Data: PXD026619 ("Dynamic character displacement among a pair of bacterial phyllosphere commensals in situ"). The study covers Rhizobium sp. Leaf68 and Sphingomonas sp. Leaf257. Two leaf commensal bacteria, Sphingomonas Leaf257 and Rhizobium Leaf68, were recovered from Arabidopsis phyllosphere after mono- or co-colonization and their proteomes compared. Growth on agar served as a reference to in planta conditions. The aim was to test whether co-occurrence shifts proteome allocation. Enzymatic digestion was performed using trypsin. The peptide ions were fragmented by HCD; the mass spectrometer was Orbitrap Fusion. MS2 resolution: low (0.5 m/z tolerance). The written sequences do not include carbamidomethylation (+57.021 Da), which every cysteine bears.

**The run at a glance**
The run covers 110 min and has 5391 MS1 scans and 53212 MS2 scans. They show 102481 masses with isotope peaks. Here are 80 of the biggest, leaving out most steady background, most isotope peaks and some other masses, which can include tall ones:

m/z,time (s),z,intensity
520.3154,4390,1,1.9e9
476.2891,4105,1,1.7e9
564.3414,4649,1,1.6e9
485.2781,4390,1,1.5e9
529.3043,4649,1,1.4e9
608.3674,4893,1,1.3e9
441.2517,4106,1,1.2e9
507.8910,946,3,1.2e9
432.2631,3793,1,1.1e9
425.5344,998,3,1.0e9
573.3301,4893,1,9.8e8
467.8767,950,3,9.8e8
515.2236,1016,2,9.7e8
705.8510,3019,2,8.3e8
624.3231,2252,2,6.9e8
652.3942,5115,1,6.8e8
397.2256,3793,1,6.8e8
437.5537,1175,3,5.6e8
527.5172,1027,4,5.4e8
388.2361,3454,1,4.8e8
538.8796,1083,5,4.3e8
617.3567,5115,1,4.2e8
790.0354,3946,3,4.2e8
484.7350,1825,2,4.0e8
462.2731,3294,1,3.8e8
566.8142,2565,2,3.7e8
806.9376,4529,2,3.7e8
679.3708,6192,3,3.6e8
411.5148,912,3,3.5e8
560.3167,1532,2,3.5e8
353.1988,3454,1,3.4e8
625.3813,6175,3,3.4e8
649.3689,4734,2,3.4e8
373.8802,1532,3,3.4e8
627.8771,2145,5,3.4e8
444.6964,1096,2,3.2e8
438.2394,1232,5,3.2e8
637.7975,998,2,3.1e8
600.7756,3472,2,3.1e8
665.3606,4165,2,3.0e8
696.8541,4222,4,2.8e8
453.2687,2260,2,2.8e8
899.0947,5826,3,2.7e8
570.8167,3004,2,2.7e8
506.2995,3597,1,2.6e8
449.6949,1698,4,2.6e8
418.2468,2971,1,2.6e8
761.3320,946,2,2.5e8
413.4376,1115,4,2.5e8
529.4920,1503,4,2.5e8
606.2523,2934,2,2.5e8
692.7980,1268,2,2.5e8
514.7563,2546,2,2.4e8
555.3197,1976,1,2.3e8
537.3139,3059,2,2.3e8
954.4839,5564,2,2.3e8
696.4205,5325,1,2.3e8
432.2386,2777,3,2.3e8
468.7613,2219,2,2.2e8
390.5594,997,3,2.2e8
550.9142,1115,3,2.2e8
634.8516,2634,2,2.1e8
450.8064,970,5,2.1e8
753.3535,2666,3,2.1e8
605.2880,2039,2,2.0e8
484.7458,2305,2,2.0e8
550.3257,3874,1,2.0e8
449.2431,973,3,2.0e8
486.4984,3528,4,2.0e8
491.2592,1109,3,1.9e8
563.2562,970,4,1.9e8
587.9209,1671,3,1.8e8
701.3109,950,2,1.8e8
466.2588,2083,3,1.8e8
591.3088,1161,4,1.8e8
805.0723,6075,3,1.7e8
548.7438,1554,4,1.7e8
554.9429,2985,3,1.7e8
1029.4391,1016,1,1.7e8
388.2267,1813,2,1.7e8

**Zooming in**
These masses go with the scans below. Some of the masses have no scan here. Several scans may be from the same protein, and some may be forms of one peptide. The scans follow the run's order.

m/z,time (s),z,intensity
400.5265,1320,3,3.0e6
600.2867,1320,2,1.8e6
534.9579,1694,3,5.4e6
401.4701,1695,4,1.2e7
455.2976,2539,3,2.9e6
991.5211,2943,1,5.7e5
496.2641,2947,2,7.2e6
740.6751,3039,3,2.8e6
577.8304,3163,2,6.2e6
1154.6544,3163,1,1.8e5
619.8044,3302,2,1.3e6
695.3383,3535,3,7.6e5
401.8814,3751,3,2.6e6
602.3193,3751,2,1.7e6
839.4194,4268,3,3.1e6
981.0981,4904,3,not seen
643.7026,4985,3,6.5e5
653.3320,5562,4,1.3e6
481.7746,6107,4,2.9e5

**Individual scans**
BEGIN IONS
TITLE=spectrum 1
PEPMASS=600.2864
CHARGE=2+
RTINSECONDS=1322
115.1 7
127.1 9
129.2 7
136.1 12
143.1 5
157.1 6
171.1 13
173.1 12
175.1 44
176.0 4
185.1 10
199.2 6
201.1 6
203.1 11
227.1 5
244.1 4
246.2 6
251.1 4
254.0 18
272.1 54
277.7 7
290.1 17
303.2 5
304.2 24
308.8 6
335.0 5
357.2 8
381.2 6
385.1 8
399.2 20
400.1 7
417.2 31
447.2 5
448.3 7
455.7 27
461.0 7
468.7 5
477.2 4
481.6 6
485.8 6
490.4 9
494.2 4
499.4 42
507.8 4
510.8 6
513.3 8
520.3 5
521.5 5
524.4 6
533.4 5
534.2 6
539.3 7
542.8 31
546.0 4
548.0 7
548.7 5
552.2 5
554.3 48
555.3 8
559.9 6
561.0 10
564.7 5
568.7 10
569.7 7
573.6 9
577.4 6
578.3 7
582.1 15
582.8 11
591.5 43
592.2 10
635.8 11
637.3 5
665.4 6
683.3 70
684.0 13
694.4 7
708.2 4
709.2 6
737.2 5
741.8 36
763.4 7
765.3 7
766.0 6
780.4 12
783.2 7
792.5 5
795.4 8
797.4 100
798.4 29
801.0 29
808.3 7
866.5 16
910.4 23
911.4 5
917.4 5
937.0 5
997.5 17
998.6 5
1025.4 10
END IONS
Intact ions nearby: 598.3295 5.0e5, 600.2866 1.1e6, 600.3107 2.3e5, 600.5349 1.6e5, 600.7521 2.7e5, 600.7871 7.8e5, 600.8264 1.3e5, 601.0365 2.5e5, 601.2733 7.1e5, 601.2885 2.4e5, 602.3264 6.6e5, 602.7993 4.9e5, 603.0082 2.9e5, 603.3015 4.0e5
Ions assigned:
304.2,y2 +ER
417.2,y3 +L
554.3,y4 +H
683.3,y5 +E
797.4,y6 +N
910.4,y7 +I
455.7,y7²⁺
997.5,y8 +S
499.4,y8²⁺
542.8,y9²⁺ +S
203.1,b2 +DS
290.1,b3 +S
1025.4,b9
513.3,b9²⁺
665.4,y5-H2O
780.4,y6-NH3
490.4,y8-H2O²⁺
185.1,b2-H2O
272.1,b3-H2O
385.1,b4-H2O
765.3,b7-H2O
175.1,y1 or a2
399.2,y3-H2O or y6²⁺
591.5,precursor-H2O²⁺
555.3,y4 isotope
798.4,y6 isotope
911.4,y7 isotope
998.6,y8 isotope
Best candidate: DSSINEHLER
P(correct): 99%
Alternative assignments: none found
From: Excinuclease ABC subunit UvrB (uvrB, A0A7Y7QYT3, Sphingomonas sanguinis)

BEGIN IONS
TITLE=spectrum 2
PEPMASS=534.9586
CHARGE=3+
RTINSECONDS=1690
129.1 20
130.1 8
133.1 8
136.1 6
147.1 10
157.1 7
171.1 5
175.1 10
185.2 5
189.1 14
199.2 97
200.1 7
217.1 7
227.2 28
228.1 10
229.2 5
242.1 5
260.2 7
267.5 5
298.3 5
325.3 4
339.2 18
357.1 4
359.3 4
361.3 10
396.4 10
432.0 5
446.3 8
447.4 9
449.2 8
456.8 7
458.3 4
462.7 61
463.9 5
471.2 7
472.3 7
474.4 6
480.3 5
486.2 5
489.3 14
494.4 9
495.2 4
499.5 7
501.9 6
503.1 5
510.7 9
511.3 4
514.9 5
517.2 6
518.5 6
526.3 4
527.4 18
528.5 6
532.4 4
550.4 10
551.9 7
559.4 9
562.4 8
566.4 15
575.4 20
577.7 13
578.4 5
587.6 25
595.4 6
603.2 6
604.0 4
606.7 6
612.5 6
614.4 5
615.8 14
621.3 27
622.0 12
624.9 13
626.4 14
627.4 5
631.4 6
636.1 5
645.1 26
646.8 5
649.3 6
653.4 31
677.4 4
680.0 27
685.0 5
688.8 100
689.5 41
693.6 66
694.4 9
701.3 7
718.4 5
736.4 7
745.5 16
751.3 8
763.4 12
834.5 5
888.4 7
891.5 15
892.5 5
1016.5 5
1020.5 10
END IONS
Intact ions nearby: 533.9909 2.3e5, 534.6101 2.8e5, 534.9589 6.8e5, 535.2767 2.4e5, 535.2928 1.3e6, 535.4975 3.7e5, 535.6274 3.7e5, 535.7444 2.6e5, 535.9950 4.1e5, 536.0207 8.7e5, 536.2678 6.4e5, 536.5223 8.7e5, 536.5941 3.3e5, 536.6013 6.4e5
Ions assigned:
147.1,y1 +K
260.2,y2 +L
361.3,y3 +T
489.3,y4 +Q
626.4,y5 +H
763.4,y6 +H
834.5,y7 +A
891.5,y8 +G
446.3,y8²⁺
1020.5,y9 +E
510.7,y9²⁺
575.4,y10²⁺ +E
624.9,y11²⁺ +V
653.4,y12²⁺ +G
688.8,y13²⁺ +A
227.2,b2 +LI
298.3,b3 +A
622.0,b12²⁺
129.1,y1-H2O
199.2,a2
745.5,y14²⁺ or y6-H2O
627.4,y5 isotope
892.5,y8 isotope
Best candidate: LIAGVEEGAHHQTLK
P(correct): 99%
Alternative assignments: none found
From: Excinuclease ABC subunit UvrB (uvrB, A0A7Y7QYT3, Sphingomonas sanguinis)

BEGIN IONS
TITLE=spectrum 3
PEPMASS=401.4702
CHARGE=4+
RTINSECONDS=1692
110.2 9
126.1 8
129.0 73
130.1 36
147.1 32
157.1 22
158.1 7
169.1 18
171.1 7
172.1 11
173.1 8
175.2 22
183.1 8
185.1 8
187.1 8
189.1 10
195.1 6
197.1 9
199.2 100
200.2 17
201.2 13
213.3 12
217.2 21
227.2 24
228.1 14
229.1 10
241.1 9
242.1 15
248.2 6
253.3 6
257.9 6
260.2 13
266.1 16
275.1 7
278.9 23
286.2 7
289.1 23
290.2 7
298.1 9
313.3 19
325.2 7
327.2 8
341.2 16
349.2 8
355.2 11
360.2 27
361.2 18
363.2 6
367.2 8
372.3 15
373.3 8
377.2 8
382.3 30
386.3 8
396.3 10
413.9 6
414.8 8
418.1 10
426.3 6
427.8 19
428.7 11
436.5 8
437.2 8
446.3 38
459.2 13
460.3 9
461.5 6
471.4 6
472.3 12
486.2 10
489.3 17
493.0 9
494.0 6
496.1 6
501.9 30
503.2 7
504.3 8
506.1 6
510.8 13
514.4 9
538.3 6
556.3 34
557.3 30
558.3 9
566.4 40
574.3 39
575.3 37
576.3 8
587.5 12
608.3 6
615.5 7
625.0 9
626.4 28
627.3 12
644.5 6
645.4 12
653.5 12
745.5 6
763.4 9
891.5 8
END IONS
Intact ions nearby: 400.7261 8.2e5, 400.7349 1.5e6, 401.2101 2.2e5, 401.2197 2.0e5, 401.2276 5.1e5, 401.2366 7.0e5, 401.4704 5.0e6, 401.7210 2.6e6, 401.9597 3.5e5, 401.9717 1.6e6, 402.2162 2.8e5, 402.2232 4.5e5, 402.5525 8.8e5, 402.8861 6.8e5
Same neutral mass as scan 2, in a different charge state and at about the same time. Shared peaks include that scan's y2, y5, y6, y8, y8²⁺, y9²⁺, y11²⁺ and y12²⁺.
Ions assigned:
147.1,y1 +K
260.2,y2 +L
626.4,y5 +HQT
763.4,y6 +H
891.5,y8 +GA
446.3,y8²⁺
510.8,y9²⁺ +E
625.0,y11²⁺ +VE
653.5,y12²⁺ +G
227.2,b2 +LI
355.2,b4 +AG
129.0,y1-H2O
242.1,y2-H2O
471.4,y4-H2O
608.3,y5-H2O
199.2,a2
298.1,b3 or y8³⁺
489.3,y4 or b10²⁺
110.2,imm(H)
627.3,y5 isotope
Best candidate: LIAGVEEGAHHQTLK
P(correct): 99%
Alternative assignments: none found
From: Excinuclease ABC subunit UvrB (uvrB, A0A7Y7QYT3, Sphingomonas sanguinis)

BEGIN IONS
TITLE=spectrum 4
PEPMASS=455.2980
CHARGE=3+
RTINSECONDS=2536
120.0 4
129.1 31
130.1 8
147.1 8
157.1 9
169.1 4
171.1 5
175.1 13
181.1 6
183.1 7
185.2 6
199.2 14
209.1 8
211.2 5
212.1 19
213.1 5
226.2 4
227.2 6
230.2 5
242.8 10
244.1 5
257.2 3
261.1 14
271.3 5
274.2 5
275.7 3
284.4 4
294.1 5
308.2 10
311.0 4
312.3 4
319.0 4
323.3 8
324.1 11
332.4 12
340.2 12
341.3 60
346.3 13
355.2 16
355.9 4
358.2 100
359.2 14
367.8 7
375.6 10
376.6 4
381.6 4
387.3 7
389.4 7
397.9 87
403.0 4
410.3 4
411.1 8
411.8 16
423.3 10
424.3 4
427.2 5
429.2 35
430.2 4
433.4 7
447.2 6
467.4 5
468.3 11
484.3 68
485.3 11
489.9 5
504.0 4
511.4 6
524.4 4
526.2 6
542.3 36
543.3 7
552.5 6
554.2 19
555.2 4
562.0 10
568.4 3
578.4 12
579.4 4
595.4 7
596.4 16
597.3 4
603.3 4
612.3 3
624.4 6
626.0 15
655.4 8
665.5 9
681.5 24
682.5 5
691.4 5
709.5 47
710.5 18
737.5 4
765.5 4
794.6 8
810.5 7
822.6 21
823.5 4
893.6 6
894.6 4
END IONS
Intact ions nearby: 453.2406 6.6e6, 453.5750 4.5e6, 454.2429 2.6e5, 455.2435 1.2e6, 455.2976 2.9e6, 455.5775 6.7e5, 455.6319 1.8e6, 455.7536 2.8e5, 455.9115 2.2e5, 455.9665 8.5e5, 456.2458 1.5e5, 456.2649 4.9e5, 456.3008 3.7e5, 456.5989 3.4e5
Ions assigned:
147.1,y1 +K
261.1,y2 +N
358.2,y3 +P
429.2,y4 +A
542.3,y5 +L
655.4,y6 +I
562.0,y10²⁺
626.0,y11²⁺ +K
596.4,b5
709.5,b6 +L
355.2,b6²⁺
822.6,b7 +I
411.8,b7²⁺
468.3,b8²⁺ +L
129.1,y1-H2O
244.1,y2-NH3
340.2,y3-H2O
524.4,y5-H2O
578.4,b5-H2O
346.3,b6-H2O²⁺
359.2,y3 isotope
430.2,y4 isotope
543.3,y5 isotope
597.3,b5 isotope
710.5,b6 isotope
823.5,b7 isotope
Best candidate: LKRPTLILAPNK
P(correct): 99%
Alternative assignments: none found
From: Excinuclease ABC subunit UvrB (uvrB, A0A7Y7QYT3, Sphingomonas sanguinis)

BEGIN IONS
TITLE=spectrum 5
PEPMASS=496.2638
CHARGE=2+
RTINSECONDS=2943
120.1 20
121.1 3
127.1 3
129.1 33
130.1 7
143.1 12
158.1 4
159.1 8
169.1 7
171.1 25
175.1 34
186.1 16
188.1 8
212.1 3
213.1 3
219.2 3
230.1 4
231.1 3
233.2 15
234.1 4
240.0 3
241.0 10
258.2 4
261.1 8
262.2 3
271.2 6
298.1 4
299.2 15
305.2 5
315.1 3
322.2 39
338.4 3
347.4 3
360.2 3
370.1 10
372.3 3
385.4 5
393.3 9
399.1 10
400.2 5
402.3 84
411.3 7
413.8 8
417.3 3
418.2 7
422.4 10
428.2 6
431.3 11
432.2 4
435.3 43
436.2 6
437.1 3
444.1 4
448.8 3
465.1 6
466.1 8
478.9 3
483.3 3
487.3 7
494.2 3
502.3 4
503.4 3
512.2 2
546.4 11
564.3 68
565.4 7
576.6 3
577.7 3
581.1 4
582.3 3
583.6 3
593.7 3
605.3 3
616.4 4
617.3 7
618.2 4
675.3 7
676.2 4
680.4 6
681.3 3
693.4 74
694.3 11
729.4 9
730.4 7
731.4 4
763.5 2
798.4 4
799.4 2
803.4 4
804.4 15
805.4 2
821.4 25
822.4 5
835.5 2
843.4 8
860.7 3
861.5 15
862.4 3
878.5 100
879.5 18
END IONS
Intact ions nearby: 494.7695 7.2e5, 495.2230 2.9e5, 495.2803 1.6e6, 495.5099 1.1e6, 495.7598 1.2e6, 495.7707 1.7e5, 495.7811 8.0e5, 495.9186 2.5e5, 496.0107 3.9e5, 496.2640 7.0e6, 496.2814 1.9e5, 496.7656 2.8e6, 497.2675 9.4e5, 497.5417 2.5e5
Ions assigned:
175.1,y1 +R
322.2,y2 +F
435.3,y3 +L
564.3,y4 +E
693.4,y5 +E
821.4,y6 +Q
878.5,y7 +G
171.1,b2 +LG
299.2,b3 +Q
428.2,b4 +E
158.1,y1-NH3
305.2,y2-NH3
417.3,y3-H2O
418.2,y3-NH3
546.4,y4-H2O
803.4,y6-H2O
804.4,y6-NH3
402.3,y6-H2O²⁺
861.5,y7-NH3
143.1,a2
271.2,a3
120.1,imm(F)
436.2,y3 isotope
565.4,y4 isotope
694.3,y5 isotope
805.4,y6-NH3 isotope
822.4,y6 isotope
862.4,y7-NH3 isotope
879.5,y7 isotope
Best candidate: LGQEELFR
P(correct): 99%
Alternative assignments: none found
From: Excinuclease ABC subunit UvrB (uvrB, A0A7Y7QYT3, Sphingomonas sanguinis)

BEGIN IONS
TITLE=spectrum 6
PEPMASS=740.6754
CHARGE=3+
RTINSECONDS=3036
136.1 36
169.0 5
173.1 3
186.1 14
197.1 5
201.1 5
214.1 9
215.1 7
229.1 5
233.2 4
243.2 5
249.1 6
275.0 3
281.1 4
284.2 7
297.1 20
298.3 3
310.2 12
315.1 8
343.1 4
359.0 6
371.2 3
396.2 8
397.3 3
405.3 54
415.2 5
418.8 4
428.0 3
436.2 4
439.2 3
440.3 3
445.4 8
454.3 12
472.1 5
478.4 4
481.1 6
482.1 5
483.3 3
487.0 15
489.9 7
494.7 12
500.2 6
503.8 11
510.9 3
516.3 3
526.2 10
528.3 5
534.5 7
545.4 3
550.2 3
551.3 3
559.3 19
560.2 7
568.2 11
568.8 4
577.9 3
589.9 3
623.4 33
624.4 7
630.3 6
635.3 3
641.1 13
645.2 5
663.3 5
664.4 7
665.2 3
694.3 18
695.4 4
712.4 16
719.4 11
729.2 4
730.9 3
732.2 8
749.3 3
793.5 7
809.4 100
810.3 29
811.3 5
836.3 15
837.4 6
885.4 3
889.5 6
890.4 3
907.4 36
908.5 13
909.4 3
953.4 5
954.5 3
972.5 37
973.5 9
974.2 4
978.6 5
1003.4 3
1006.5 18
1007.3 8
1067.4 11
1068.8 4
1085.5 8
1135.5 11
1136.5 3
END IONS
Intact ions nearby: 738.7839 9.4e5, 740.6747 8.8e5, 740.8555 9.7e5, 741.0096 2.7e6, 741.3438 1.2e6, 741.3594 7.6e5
Ions assigned:
310.2,y2 +YK
439.2,y3 +E
526.2,y4 +S
641.1,y5 +D
712.4,y6 +A
809.4,y7 +P
405.3,y7²⁺
972.5,y8 +Y
487.0,y8²⁺
1085.5,y9 +I
664.4,b6
907.4,b9 +GDA
454.3,b9²⁺
1006.5,b10 +V
503.8,b10²⁺
1135.5,b11 +E
568.2,b11²⁺
694.3,y6-H2O
494.7,b10-H2O²⁺
559.3,b11-H2O²⁺
836.3,b8 or y15²⁺
136.1,imm(Y)
665.2,b6 isotope
810.3,y7 isotope
908.5,b9 isotope
973.5,y8 isotope
1007.3,b10 isotope
1136.5,b11 isotope
Best candidate: GTYRADGDAVEIYPADSEYK
P(correct): 98%
Alternative assignments: none found
From: Excinuclease ABC subunit UvrB (uvrB, A0A7Y7QYT3, Sphingomonas sanguinis)

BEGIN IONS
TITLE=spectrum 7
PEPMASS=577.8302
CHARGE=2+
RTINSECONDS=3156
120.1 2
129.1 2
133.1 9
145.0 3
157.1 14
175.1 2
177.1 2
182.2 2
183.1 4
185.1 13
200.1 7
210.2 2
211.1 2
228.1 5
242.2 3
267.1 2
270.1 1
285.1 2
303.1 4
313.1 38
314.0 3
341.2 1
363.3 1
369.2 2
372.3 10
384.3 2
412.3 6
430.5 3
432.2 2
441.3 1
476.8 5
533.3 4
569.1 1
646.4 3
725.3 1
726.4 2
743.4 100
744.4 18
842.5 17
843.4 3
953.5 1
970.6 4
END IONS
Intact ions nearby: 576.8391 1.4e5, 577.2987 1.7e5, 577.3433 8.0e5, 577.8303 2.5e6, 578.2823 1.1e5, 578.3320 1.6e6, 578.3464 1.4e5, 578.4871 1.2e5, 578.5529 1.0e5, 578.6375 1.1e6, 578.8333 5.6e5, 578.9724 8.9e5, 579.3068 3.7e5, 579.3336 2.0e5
Ions assigned:
175.1,y1 +R
303.1,y3 +GA
533.3,y5 +TE
646.4,y6 +L
743.4,y7 +P
372.3,y7²⁺
842.5,y8 +V
970.6,y9 +Q
185.1,b2 +AL
313.1,b3 +Q
412.3,b4 +V
228.1,y2-H2O
476.8,y9-H2O²⁺
384.3,a4
157.1,y1-H2O or a2
744.4,y7 isotope
843.4,y8 isotope
Best candidate: ALQVPLTEGAR
P(correct): 99%
Alternative assignments: none found
From: Excinuclease ABC subunit UvrB (uvrB, A0A7Y7QYT3, Sphingomonas sanguinis)

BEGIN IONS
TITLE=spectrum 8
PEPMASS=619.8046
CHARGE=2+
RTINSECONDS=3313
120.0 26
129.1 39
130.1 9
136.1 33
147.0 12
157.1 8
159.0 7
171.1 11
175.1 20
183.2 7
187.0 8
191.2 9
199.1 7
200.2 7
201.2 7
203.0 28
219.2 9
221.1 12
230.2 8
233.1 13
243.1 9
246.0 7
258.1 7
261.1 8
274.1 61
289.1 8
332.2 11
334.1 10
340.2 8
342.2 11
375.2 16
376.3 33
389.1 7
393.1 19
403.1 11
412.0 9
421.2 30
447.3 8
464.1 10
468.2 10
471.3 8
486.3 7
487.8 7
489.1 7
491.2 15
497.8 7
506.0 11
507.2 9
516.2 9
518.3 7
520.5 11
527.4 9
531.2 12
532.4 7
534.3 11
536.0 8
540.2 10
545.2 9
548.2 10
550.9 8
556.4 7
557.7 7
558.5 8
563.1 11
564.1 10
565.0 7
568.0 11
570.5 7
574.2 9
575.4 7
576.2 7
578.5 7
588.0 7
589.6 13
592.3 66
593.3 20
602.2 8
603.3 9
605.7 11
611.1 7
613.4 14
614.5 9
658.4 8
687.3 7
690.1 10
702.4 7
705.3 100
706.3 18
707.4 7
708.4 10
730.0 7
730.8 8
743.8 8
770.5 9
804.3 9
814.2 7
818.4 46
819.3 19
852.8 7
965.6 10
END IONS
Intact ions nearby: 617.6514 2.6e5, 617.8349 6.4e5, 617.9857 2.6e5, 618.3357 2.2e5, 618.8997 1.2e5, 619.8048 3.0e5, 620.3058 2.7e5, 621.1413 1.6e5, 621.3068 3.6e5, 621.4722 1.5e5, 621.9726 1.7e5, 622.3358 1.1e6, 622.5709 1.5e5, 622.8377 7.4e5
Ions assigned:
289.1,y2 +NR
376.3,y3 +S
491.2,y4 +D
592.3,y5 +T
705.3,y6 +L
818.4,y7 +L
965.6,y8 +F
203.0,b2 +SD
274.1,b3 +A
421.2,b4 +F
534.3,b5 +L
157.1,y1-H2O
687.3,y6-H2O
403.1,b4-H2O
516.2,b5-H2O
246.0,a3
393.1,a4
175.1,y1 or a2
120.0,imm(F)
593.3,y5 isotope
706.3,y6 isotope
819.3,y7 isotope
Best candidate: SDAFLLTDSNR
P(correct): 99%
Alternative assignments: none found
From: Chromosomal replication initiator DnaA (N4G62_01120, A0ABU5LL32, Sphingomonas sanguinis)

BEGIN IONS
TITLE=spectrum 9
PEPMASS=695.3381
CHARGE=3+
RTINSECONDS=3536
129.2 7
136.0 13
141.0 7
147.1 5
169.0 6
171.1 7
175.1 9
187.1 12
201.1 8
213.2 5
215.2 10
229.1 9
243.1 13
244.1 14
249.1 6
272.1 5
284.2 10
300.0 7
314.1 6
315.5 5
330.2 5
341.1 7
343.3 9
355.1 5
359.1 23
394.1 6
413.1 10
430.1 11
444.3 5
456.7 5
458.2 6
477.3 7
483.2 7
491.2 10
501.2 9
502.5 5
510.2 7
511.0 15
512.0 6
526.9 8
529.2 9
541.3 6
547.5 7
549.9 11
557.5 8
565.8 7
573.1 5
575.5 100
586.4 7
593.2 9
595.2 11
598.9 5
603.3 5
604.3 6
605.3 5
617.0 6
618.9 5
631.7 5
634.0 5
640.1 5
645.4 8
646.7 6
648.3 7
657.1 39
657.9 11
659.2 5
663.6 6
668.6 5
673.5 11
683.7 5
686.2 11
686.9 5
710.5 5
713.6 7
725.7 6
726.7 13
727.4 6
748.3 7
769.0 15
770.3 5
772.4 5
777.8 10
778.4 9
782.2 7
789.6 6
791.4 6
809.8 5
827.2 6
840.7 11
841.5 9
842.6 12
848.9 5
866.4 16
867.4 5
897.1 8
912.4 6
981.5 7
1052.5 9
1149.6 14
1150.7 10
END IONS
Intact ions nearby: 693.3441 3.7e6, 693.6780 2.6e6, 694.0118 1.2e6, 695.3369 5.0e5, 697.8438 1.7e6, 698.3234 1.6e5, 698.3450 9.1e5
Ions assigned:
175.1,y1 +R
866.4,y7
981.5,y8 +D
491.2,y8²⁺
1052.5,y9 +A
526.9,y9²⁺
1149.6,y10 +P
575.5,y10²⁺
657.1,y11²⁺ +Y
777.8,y13²⁺ +EI
187.1,b2 +AD
244.1,b3 +G
430.1,b5 +DA
529.2,b6 +V
769.0,y13-H2O²⁺
341.1,b4-H2O
501.2,a6
359.1,b4 or y3
136.0,imm(Y)
867.4,y7 isotope
1150.7,y10 isotope
Best candidate: ADGDAVEIYPADSEYKALR with an M+1 precursor
P(correct): 99%
Alternative assignments: none found
From: Excinuclease ABC subunit UvrB (uvrB, A0A7Y7QYT3, Sphingomonas sanguinis)

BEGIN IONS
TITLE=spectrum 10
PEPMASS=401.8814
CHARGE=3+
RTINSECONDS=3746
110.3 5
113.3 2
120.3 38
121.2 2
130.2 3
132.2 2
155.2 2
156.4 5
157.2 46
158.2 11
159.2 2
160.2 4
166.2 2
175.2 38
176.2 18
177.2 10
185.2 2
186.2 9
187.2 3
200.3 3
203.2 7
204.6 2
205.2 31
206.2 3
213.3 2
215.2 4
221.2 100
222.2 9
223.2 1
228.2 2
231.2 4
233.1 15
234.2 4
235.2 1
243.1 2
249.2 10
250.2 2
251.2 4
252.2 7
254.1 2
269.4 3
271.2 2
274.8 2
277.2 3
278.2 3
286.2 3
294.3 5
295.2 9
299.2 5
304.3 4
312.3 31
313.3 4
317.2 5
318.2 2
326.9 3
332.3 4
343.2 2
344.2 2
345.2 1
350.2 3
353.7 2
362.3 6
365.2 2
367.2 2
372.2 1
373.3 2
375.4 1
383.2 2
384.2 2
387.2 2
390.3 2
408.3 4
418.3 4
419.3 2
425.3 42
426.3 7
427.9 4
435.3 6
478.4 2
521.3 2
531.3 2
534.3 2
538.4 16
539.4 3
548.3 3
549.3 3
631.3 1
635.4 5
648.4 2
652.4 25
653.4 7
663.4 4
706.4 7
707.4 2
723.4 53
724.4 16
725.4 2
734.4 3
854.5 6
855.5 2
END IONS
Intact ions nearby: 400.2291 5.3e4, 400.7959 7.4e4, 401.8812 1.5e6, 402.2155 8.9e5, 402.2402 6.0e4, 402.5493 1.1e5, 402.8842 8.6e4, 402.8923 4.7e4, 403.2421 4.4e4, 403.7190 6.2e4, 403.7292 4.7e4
Ions assigned:
175.2,y1 +R
312.3,y2 +H
425.3,y3 +I
538.4,y4 +I
652.4,y5 +N
326.9,y5²⁺
723.4,y6 +A
854.5,y7 +M
427.9,y7²⁺
478.4,y8²⁺ +T
249.2,b2 +TF
350.2,b3 +T
157.2,y1-H2O
294.3,y2-H2O
295.2,y2-NH3
408.3,y3-NH3
521.3,y4-NH3
231.2,b2-H2O
648.4,b6-H2O
221.2,a2
120.3,imm(F)
426.3,y3 isotope
539.4,y4 isotope
653.4,y5 isotope
724.4,y6 isotope
855.5,y7 isotope
Best candidate: TFTMANIIHR
P(correct): 99%
Alternative assignments: none found
From: Excinuclease ABC subunit UvrB (uvrB, A0A7Y7QYT3, Sphingomonas sanguinis)

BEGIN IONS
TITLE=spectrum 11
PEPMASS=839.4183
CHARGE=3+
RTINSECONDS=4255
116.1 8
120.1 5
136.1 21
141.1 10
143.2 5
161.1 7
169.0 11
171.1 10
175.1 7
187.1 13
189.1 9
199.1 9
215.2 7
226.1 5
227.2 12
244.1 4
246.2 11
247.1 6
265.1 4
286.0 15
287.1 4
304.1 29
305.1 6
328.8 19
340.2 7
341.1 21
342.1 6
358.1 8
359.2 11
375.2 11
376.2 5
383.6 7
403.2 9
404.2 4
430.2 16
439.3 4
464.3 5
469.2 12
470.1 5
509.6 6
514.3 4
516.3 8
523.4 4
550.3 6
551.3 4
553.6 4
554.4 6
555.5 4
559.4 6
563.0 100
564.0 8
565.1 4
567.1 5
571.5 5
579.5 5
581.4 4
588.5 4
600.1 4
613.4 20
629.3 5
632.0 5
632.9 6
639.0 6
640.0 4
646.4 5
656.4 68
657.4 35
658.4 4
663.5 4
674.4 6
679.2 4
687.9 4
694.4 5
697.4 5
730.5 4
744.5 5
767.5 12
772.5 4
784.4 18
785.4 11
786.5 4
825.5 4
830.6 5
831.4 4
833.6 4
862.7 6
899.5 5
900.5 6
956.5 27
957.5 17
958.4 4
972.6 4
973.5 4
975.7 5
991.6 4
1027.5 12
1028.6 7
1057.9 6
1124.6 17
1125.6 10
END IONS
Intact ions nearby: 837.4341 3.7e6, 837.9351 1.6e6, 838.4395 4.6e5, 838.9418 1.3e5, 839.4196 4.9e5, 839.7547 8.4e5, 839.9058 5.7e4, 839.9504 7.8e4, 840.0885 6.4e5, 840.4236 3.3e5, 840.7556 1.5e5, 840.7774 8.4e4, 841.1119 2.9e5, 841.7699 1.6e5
Ions assigned:
175.1,y1 +R
246.2,y2 +A
359.2,y3 +I
430.2,y4 +A
559.4,y5 +E
656.4,y6 +P
328.8,y6²⁺
784.4,y7 +Q
899.5,y8 +D
956.5,y9 +G
1027.5,y10 +A
1124.6,y11 +P
563.0,y11²⁺
613.4,y12²⁺ +T
189.1,b2 +ST
304.1,b3 +D
403.2,b4 +V
550.3,b5 +F
767.5,y7-NH3
171.1,b2-H2O
286.0,b3-H2O
161.1,a2
375.2,a4
120.1,imm(F)
136.1,imm(Y)
657.4,y6 isotope
785.4,y7 isotope
957.5,y9 isotope
1028.6,y10 isotope
1125.6,y11 isotope
Best candidate: STDVFILHSQYTPAGDQPEAIAR
P(correct): 99%
Alternative assignments: none found
From: Excinuclease ABC subunit UvrB (uvrB, A0A7Y7QYT3, Sphingomonas sanguinis)

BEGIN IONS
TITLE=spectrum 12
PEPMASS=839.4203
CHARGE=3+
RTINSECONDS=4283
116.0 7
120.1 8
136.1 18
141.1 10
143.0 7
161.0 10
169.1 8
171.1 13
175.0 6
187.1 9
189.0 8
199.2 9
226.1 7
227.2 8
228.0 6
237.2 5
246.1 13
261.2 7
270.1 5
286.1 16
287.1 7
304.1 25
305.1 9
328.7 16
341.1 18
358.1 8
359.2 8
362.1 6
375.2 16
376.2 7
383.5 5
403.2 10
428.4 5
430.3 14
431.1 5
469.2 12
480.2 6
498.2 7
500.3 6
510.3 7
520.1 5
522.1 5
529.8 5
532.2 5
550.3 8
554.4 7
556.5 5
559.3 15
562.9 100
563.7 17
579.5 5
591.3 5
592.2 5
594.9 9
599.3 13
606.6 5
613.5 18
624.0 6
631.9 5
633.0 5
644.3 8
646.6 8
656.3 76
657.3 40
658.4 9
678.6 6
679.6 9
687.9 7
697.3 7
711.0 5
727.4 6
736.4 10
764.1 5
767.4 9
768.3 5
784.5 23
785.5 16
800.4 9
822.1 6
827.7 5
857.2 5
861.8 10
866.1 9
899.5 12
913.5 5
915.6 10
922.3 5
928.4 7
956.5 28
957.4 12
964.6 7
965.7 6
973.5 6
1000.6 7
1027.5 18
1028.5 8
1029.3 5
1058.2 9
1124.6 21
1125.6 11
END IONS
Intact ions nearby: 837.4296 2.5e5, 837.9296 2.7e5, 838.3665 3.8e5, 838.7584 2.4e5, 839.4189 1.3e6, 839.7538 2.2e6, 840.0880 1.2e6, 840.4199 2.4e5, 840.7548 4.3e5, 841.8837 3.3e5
The same precursor as scan 11 and at about the same time. The peaks in common include that scan's y6²⁺, y7, y8, y9, y10, y11, y11²⁺ and y12²⁺.
Ions assigned:
175.0,y1 +R
246.1,y2 +A
430.3,y4 +AI
559.3,y5 +E
656.3,y6 +P
328.7,y6²⁺
784.5,y7 +Q
899.5,y8 +D
956.5,y9 +G
1027.5,y10 +A
1124.6,y11 +P
562.9,y11²⁺
613.5,y12²⁺ +T
304.1,b3 +STD
403.2,b4 +V
550.3,b5 +F
913.5,b8 +ILH
1000.6,b9 +S
767.4,y7-NH3
171.1,b2-H2O
286.1,b3-H2O
736.4,b13-H2O²⁺
800.4,b15-H2O²⁺
161.0,a2
375.2,a4
120.1,imm(F)
136.1,imm(Y)
431.1,y4 isotope
657.3,y6 isotope
768.3,y7-NH3 isotope
957.4,y9 isotope
1028.5,y10 isotope
1125.6,y11 isotope
Best candidate: STDVFILHSQYTPAGDQPEAIAR
P(correct): 99%
Alternative assignments: none found
From: Excinuclease ABC subunit UvrB (uvrB, A0A7Y7QYT3, Sphingomonas sanguinis)

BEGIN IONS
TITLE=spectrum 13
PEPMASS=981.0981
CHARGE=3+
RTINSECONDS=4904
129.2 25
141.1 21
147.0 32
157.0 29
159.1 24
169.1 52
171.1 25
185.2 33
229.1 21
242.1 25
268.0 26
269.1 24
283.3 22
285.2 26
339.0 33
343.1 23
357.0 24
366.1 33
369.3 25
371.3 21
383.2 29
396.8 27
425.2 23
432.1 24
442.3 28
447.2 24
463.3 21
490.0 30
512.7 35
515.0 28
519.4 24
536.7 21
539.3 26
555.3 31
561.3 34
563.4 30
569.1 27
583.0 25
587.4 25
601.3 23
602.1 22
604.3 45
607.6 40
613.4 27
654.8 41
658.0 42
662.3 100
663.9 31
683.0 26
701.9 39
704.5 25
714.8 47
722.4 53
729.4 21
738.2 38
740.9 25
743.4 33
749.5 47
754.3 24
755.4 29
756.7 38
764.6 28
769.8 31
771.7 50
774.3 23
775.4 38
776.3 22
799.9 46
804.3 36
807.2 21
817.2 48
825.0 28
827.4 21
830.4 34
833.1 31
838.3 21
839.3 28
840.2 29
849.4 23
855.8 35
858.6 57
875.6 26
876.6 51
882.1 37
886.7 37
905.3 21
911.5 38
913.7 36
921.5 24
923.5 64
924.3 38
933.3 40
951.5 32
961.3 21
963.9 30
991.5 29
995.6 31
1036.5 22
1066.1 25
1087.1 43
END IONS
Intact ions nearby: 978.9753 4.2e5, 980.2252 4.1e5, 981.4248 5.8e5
Ions assigned: nothing assigned
Best candidate: no peptide assigned

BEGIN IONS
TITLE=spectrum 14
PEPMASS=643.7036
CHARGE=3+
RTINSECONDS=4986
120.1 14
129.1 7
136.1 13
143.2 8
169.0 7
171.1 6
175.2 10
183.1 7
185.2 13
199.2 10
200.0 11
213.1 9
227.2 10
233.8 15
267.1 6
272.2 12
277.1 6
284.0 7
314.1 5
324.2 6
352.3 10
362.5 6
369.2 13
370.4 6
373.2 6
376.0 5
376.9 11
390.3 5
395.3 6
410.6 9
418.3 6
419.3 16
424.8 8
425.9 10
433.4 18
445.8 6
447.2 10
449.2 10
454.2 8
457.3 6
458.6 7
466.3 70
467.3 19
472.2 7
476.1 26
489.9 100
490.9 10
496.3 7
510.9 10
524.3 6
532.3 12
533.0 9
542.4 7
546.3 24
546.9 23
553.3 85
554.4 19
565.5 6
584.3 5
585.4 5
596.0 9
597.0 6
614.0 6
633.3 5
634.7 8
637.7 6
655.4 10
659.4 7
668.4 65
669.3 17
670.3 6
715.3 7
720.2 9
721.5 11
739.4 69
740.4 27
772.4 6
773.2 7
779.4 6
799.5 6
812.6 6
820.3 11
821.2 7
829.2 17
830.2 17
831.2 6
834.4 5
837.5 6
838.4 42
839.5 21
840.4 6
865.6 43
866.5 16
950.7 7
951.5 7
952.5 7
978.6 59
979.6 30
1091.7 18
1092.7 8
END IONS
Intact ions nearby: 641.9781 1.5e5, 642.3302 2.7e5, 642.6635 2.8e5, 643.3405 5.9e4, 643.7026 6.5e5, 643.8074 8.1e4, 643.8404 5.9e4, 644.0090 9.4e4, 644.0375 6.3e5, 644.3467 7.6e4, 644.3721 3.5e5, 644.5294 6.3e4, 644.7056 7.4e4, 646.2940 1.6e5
Ions assigned:
175.2,y1 +R
272.2,y2 +P
369.2,y3 +P
185.2,y3²⁺
466.3,y4 +P
233.8,y4²⁺
553.3,y5 +S
668.4,y6 +D
739.4,y7 +A
838.4,y8 +V
533.0,y10²⁺ +LI
200.0,b2 +AQ
542.4,b5 +ADR
655.4,b6 +L
376.9,b7²⁺ +P
433.4,b8²⁺ +L
978.6,b9 +L
489.9,b9²⁺
1091.7,b10 +I
546.3,b10²⁺
596.0,b11²⁺ +V
183.1,b2-NH3
837.5,a8
865.6,y16²⁺ or b8
467.3,y4 isotope
554.4,y5 isotope
669.3,y6 isotope
740.4,y7 isotope
839.5,y8 isotope
979.6,b9 isotope
1092.7,b10 isotope
Best candidate: AQADRLPLLIVADSPPPR
P(correct): 99%
Alternative assignments: none found
From: Chromosomal replication initiator DnaA (N4G62_01120, A0ABU5LL32, Sphingomonas sanguinis)

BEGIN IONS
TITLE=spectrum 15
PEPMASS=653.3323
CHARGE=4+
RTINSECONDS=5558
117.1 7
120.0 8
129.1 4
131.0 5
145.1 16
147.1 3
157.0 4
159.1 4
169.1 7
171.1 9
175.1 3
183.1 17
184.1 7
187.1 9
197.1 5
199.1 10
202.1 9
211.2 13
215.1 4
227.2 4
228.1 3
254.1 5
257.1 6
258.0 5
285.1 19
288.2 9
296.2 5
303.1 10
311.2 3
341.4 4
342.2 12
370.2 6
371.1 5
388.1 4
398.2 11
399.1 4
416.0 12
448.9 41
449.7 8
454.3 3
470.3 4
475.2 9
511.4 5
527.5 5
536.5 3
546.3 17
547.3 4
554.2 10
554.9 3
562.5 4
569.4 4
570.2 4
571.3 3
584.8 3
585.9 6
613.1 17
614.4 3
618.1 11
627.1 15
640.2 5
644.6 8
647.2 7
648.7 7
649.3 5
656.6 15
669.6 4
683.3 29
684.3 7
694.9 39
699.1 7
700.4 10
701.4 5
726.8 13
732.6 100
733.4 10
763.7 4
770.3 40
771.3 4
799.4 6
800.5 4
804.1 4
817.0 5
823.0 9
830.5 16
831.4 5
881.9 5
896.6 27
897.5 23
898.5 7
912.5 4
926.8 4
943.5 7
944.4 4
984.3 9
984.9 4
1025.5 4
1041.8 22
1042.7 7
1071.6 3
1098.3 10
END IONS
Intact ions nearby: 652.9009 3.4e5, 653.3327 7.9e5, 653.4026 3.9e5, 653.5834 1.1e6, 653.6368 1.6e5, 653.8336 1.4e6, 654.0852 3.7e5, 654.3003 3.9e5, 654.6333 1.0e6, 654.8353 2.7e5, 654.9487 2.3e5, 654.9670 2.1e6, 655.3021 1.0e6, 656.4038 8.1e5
Ions assigned:
175.1,y1 +R
475.2,y3 +WN
546.3,y4 +A
683.3,y5 +H
342.2,y5²⁺
943.5,y7 +IF
1071.6,y8 +Q
618.1,y15³⁺
984.3,y16²⁺ +D
1041.8,y17²⁺ +D
694.9,y17³⁺
1098.3,y18²⁺ +I
732.6,y18³⁺
823.0,y21³⁺ +GTI
145.1,b2 +SG
202.1,b3 +G
303.1,b4 +T
285.1,b4-H2O
398.2,b5-H2O
117.1,a2
416.0,y6²⁺ or b9²⁺
656.6,b13²⁺ or y16³⁺
770.3,b15²⁺ or y19³⁺
830.5,y6 or b9
120.0,imm(F)
159.1,imm(W)
399.1,b5-H2O isotope
547.3,y4 isotope
684.3,y5 isotope
944.4,y7 isotope
Best candidate: SGGTIIDDAERVPEVQIFHAWNR
P(correct): 99%
Alternative assignments: none found
From: Chromosomal replication initiator DnaA (N4G62_01120, A0ABU5LL32, Sphingomonas sanguinis)

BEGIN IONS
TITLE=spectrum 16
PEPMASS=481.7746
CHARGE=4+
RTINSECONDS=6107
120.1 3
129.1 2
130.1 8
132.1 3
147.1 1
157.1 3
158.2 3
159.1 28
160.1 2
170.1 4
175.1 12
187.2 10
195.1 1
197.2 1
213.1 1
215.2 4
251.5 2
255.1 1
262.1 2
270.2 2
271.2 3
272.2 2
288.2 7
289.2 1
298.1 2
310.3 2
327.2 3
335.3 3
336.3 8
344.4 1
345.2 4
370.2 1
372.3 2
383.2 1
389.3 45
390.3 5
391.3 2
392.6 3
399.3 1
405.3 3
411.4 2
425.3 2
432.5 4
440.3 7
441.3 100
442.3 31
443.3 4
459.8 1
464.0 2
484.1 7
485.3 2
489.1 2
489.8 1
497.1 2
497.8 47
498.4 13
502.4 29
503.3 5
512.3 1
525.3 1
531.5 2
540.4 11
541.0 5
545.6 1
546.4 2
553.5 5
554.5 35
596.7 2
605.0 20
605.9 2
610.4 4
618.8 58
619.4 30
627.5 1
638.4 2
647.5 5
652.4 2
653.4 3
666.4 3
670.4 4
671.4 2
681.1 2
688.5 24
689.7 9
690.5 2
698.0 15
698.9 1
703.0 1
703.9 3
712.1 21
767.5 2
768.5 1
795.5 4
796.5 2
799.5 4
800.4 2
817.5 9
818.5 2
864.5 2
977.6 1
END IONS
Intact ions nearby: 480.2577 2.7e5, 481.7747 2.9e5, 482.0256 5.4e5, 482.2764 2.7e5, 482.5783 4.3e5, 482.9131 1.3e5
Ions assigned:
175.1,y1 +R
288.2,y2 +L
389.3,y3 +T
502.4,y4 +L
688.5,y5 +W
817.5,y6 +E
327.2,b3 +RGL
335.3,b6²⁺ +DAR
441.3,b8²⁺ +PD
497.8,b9²⁺ +L
554.5,b10²⁺ +I
618.8,b11²⁺ +E
712.1,b12²⁺ +W
157.1,y1-H2O
271.2,y2-NH3
372.3,y3-NH3
670.4,y5-H2O
310.3,b3-NH3
159.1,imm(W)
390.3,y3 isotope
503.3,y4 isotope
671.4,y5-H2O isotope
689.7,y5 isotope
818.5,y6 isotope
Best candidate: RGLDARPDLIEWLTLR
P(correct): 99%
Alternative assignments: none found
From: Chromosomal replication initiator DnaA (N4G62_01120, A0ABU5LL32, Sphingomonas sanguinis)

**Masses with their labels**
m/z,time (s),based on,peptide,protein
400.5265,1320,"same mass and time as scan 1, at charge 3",DSSINEHLER,uvrB
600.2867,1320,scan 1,DSSINEHLER,uvrB
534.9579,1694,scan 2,LIAGVEEGAHHQTLK,uvrB
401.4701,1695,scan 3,LIAGVEEGAHHQTLK,uvrB
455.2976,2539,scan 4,LKRPTLILAPNK,uvrB
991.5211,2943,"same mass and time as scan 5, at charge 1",LGQEELFR,uvrB
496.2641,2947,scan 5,LGQEELFR,uvrB
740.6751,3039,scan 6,GTYRADGDAVEIYPADSEYK,uvrB
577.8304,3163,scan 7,ALQVPLTEGAR,uvrB
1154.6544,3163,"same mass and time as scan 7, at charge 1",ALQVPLTEGAR,uvrB
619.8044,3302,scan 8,SDAFLLTDSNR,Chromosomal replication initiator DnaA (A0ABU5LL32)
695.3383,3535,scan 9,ADGDAVEIYPADSEYKALR with an M+1 precursor,uvrB
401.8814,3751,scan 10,TFTMANIIHR,uvrB
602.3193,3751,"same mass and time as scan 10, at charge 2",TFTMANIIHR,uvrB
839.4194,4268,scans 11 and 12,STDVFILHSQYTPAGDQPEAIAR,uvrB
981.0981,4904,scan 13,no label,-
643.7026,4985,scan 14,AQADRLPLLIVADSPPPR,Chromosomal replication initiator DnaA (A0ABU5LL32)
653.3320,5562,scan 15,SGGTIIDDAERVPEVQIFHAWNR,Chromosomal replication initiator DnaA (A0ABU5LL32)
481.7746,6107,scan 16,RGLDARPDLIEWLTLR,Chromosomal replication initiator DnaA (A0ABU5LL32)

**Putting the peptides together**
- Scans 1, 2, 3, 4, 5, 6, 7, 9, 10, 11 and 12: 9 peptides of Excinuclease ABC subunit UvrB (uvrB, A0A7Y7QYT3, Sphingomonas sanguinis). These scans cover residues 2-39, 47-68, 113-122, 157-175 and 192-214 of its 658 residues.
- Scans 8, 14, 15 and 16: 4 peptides of Chromosomal replication initiator DnaA (N4G62_01120, A0ABU5LL32, Sphingomonas sanguinis). These scans cover residues 16-26, 64-104 and 143-158 of its 202 residues.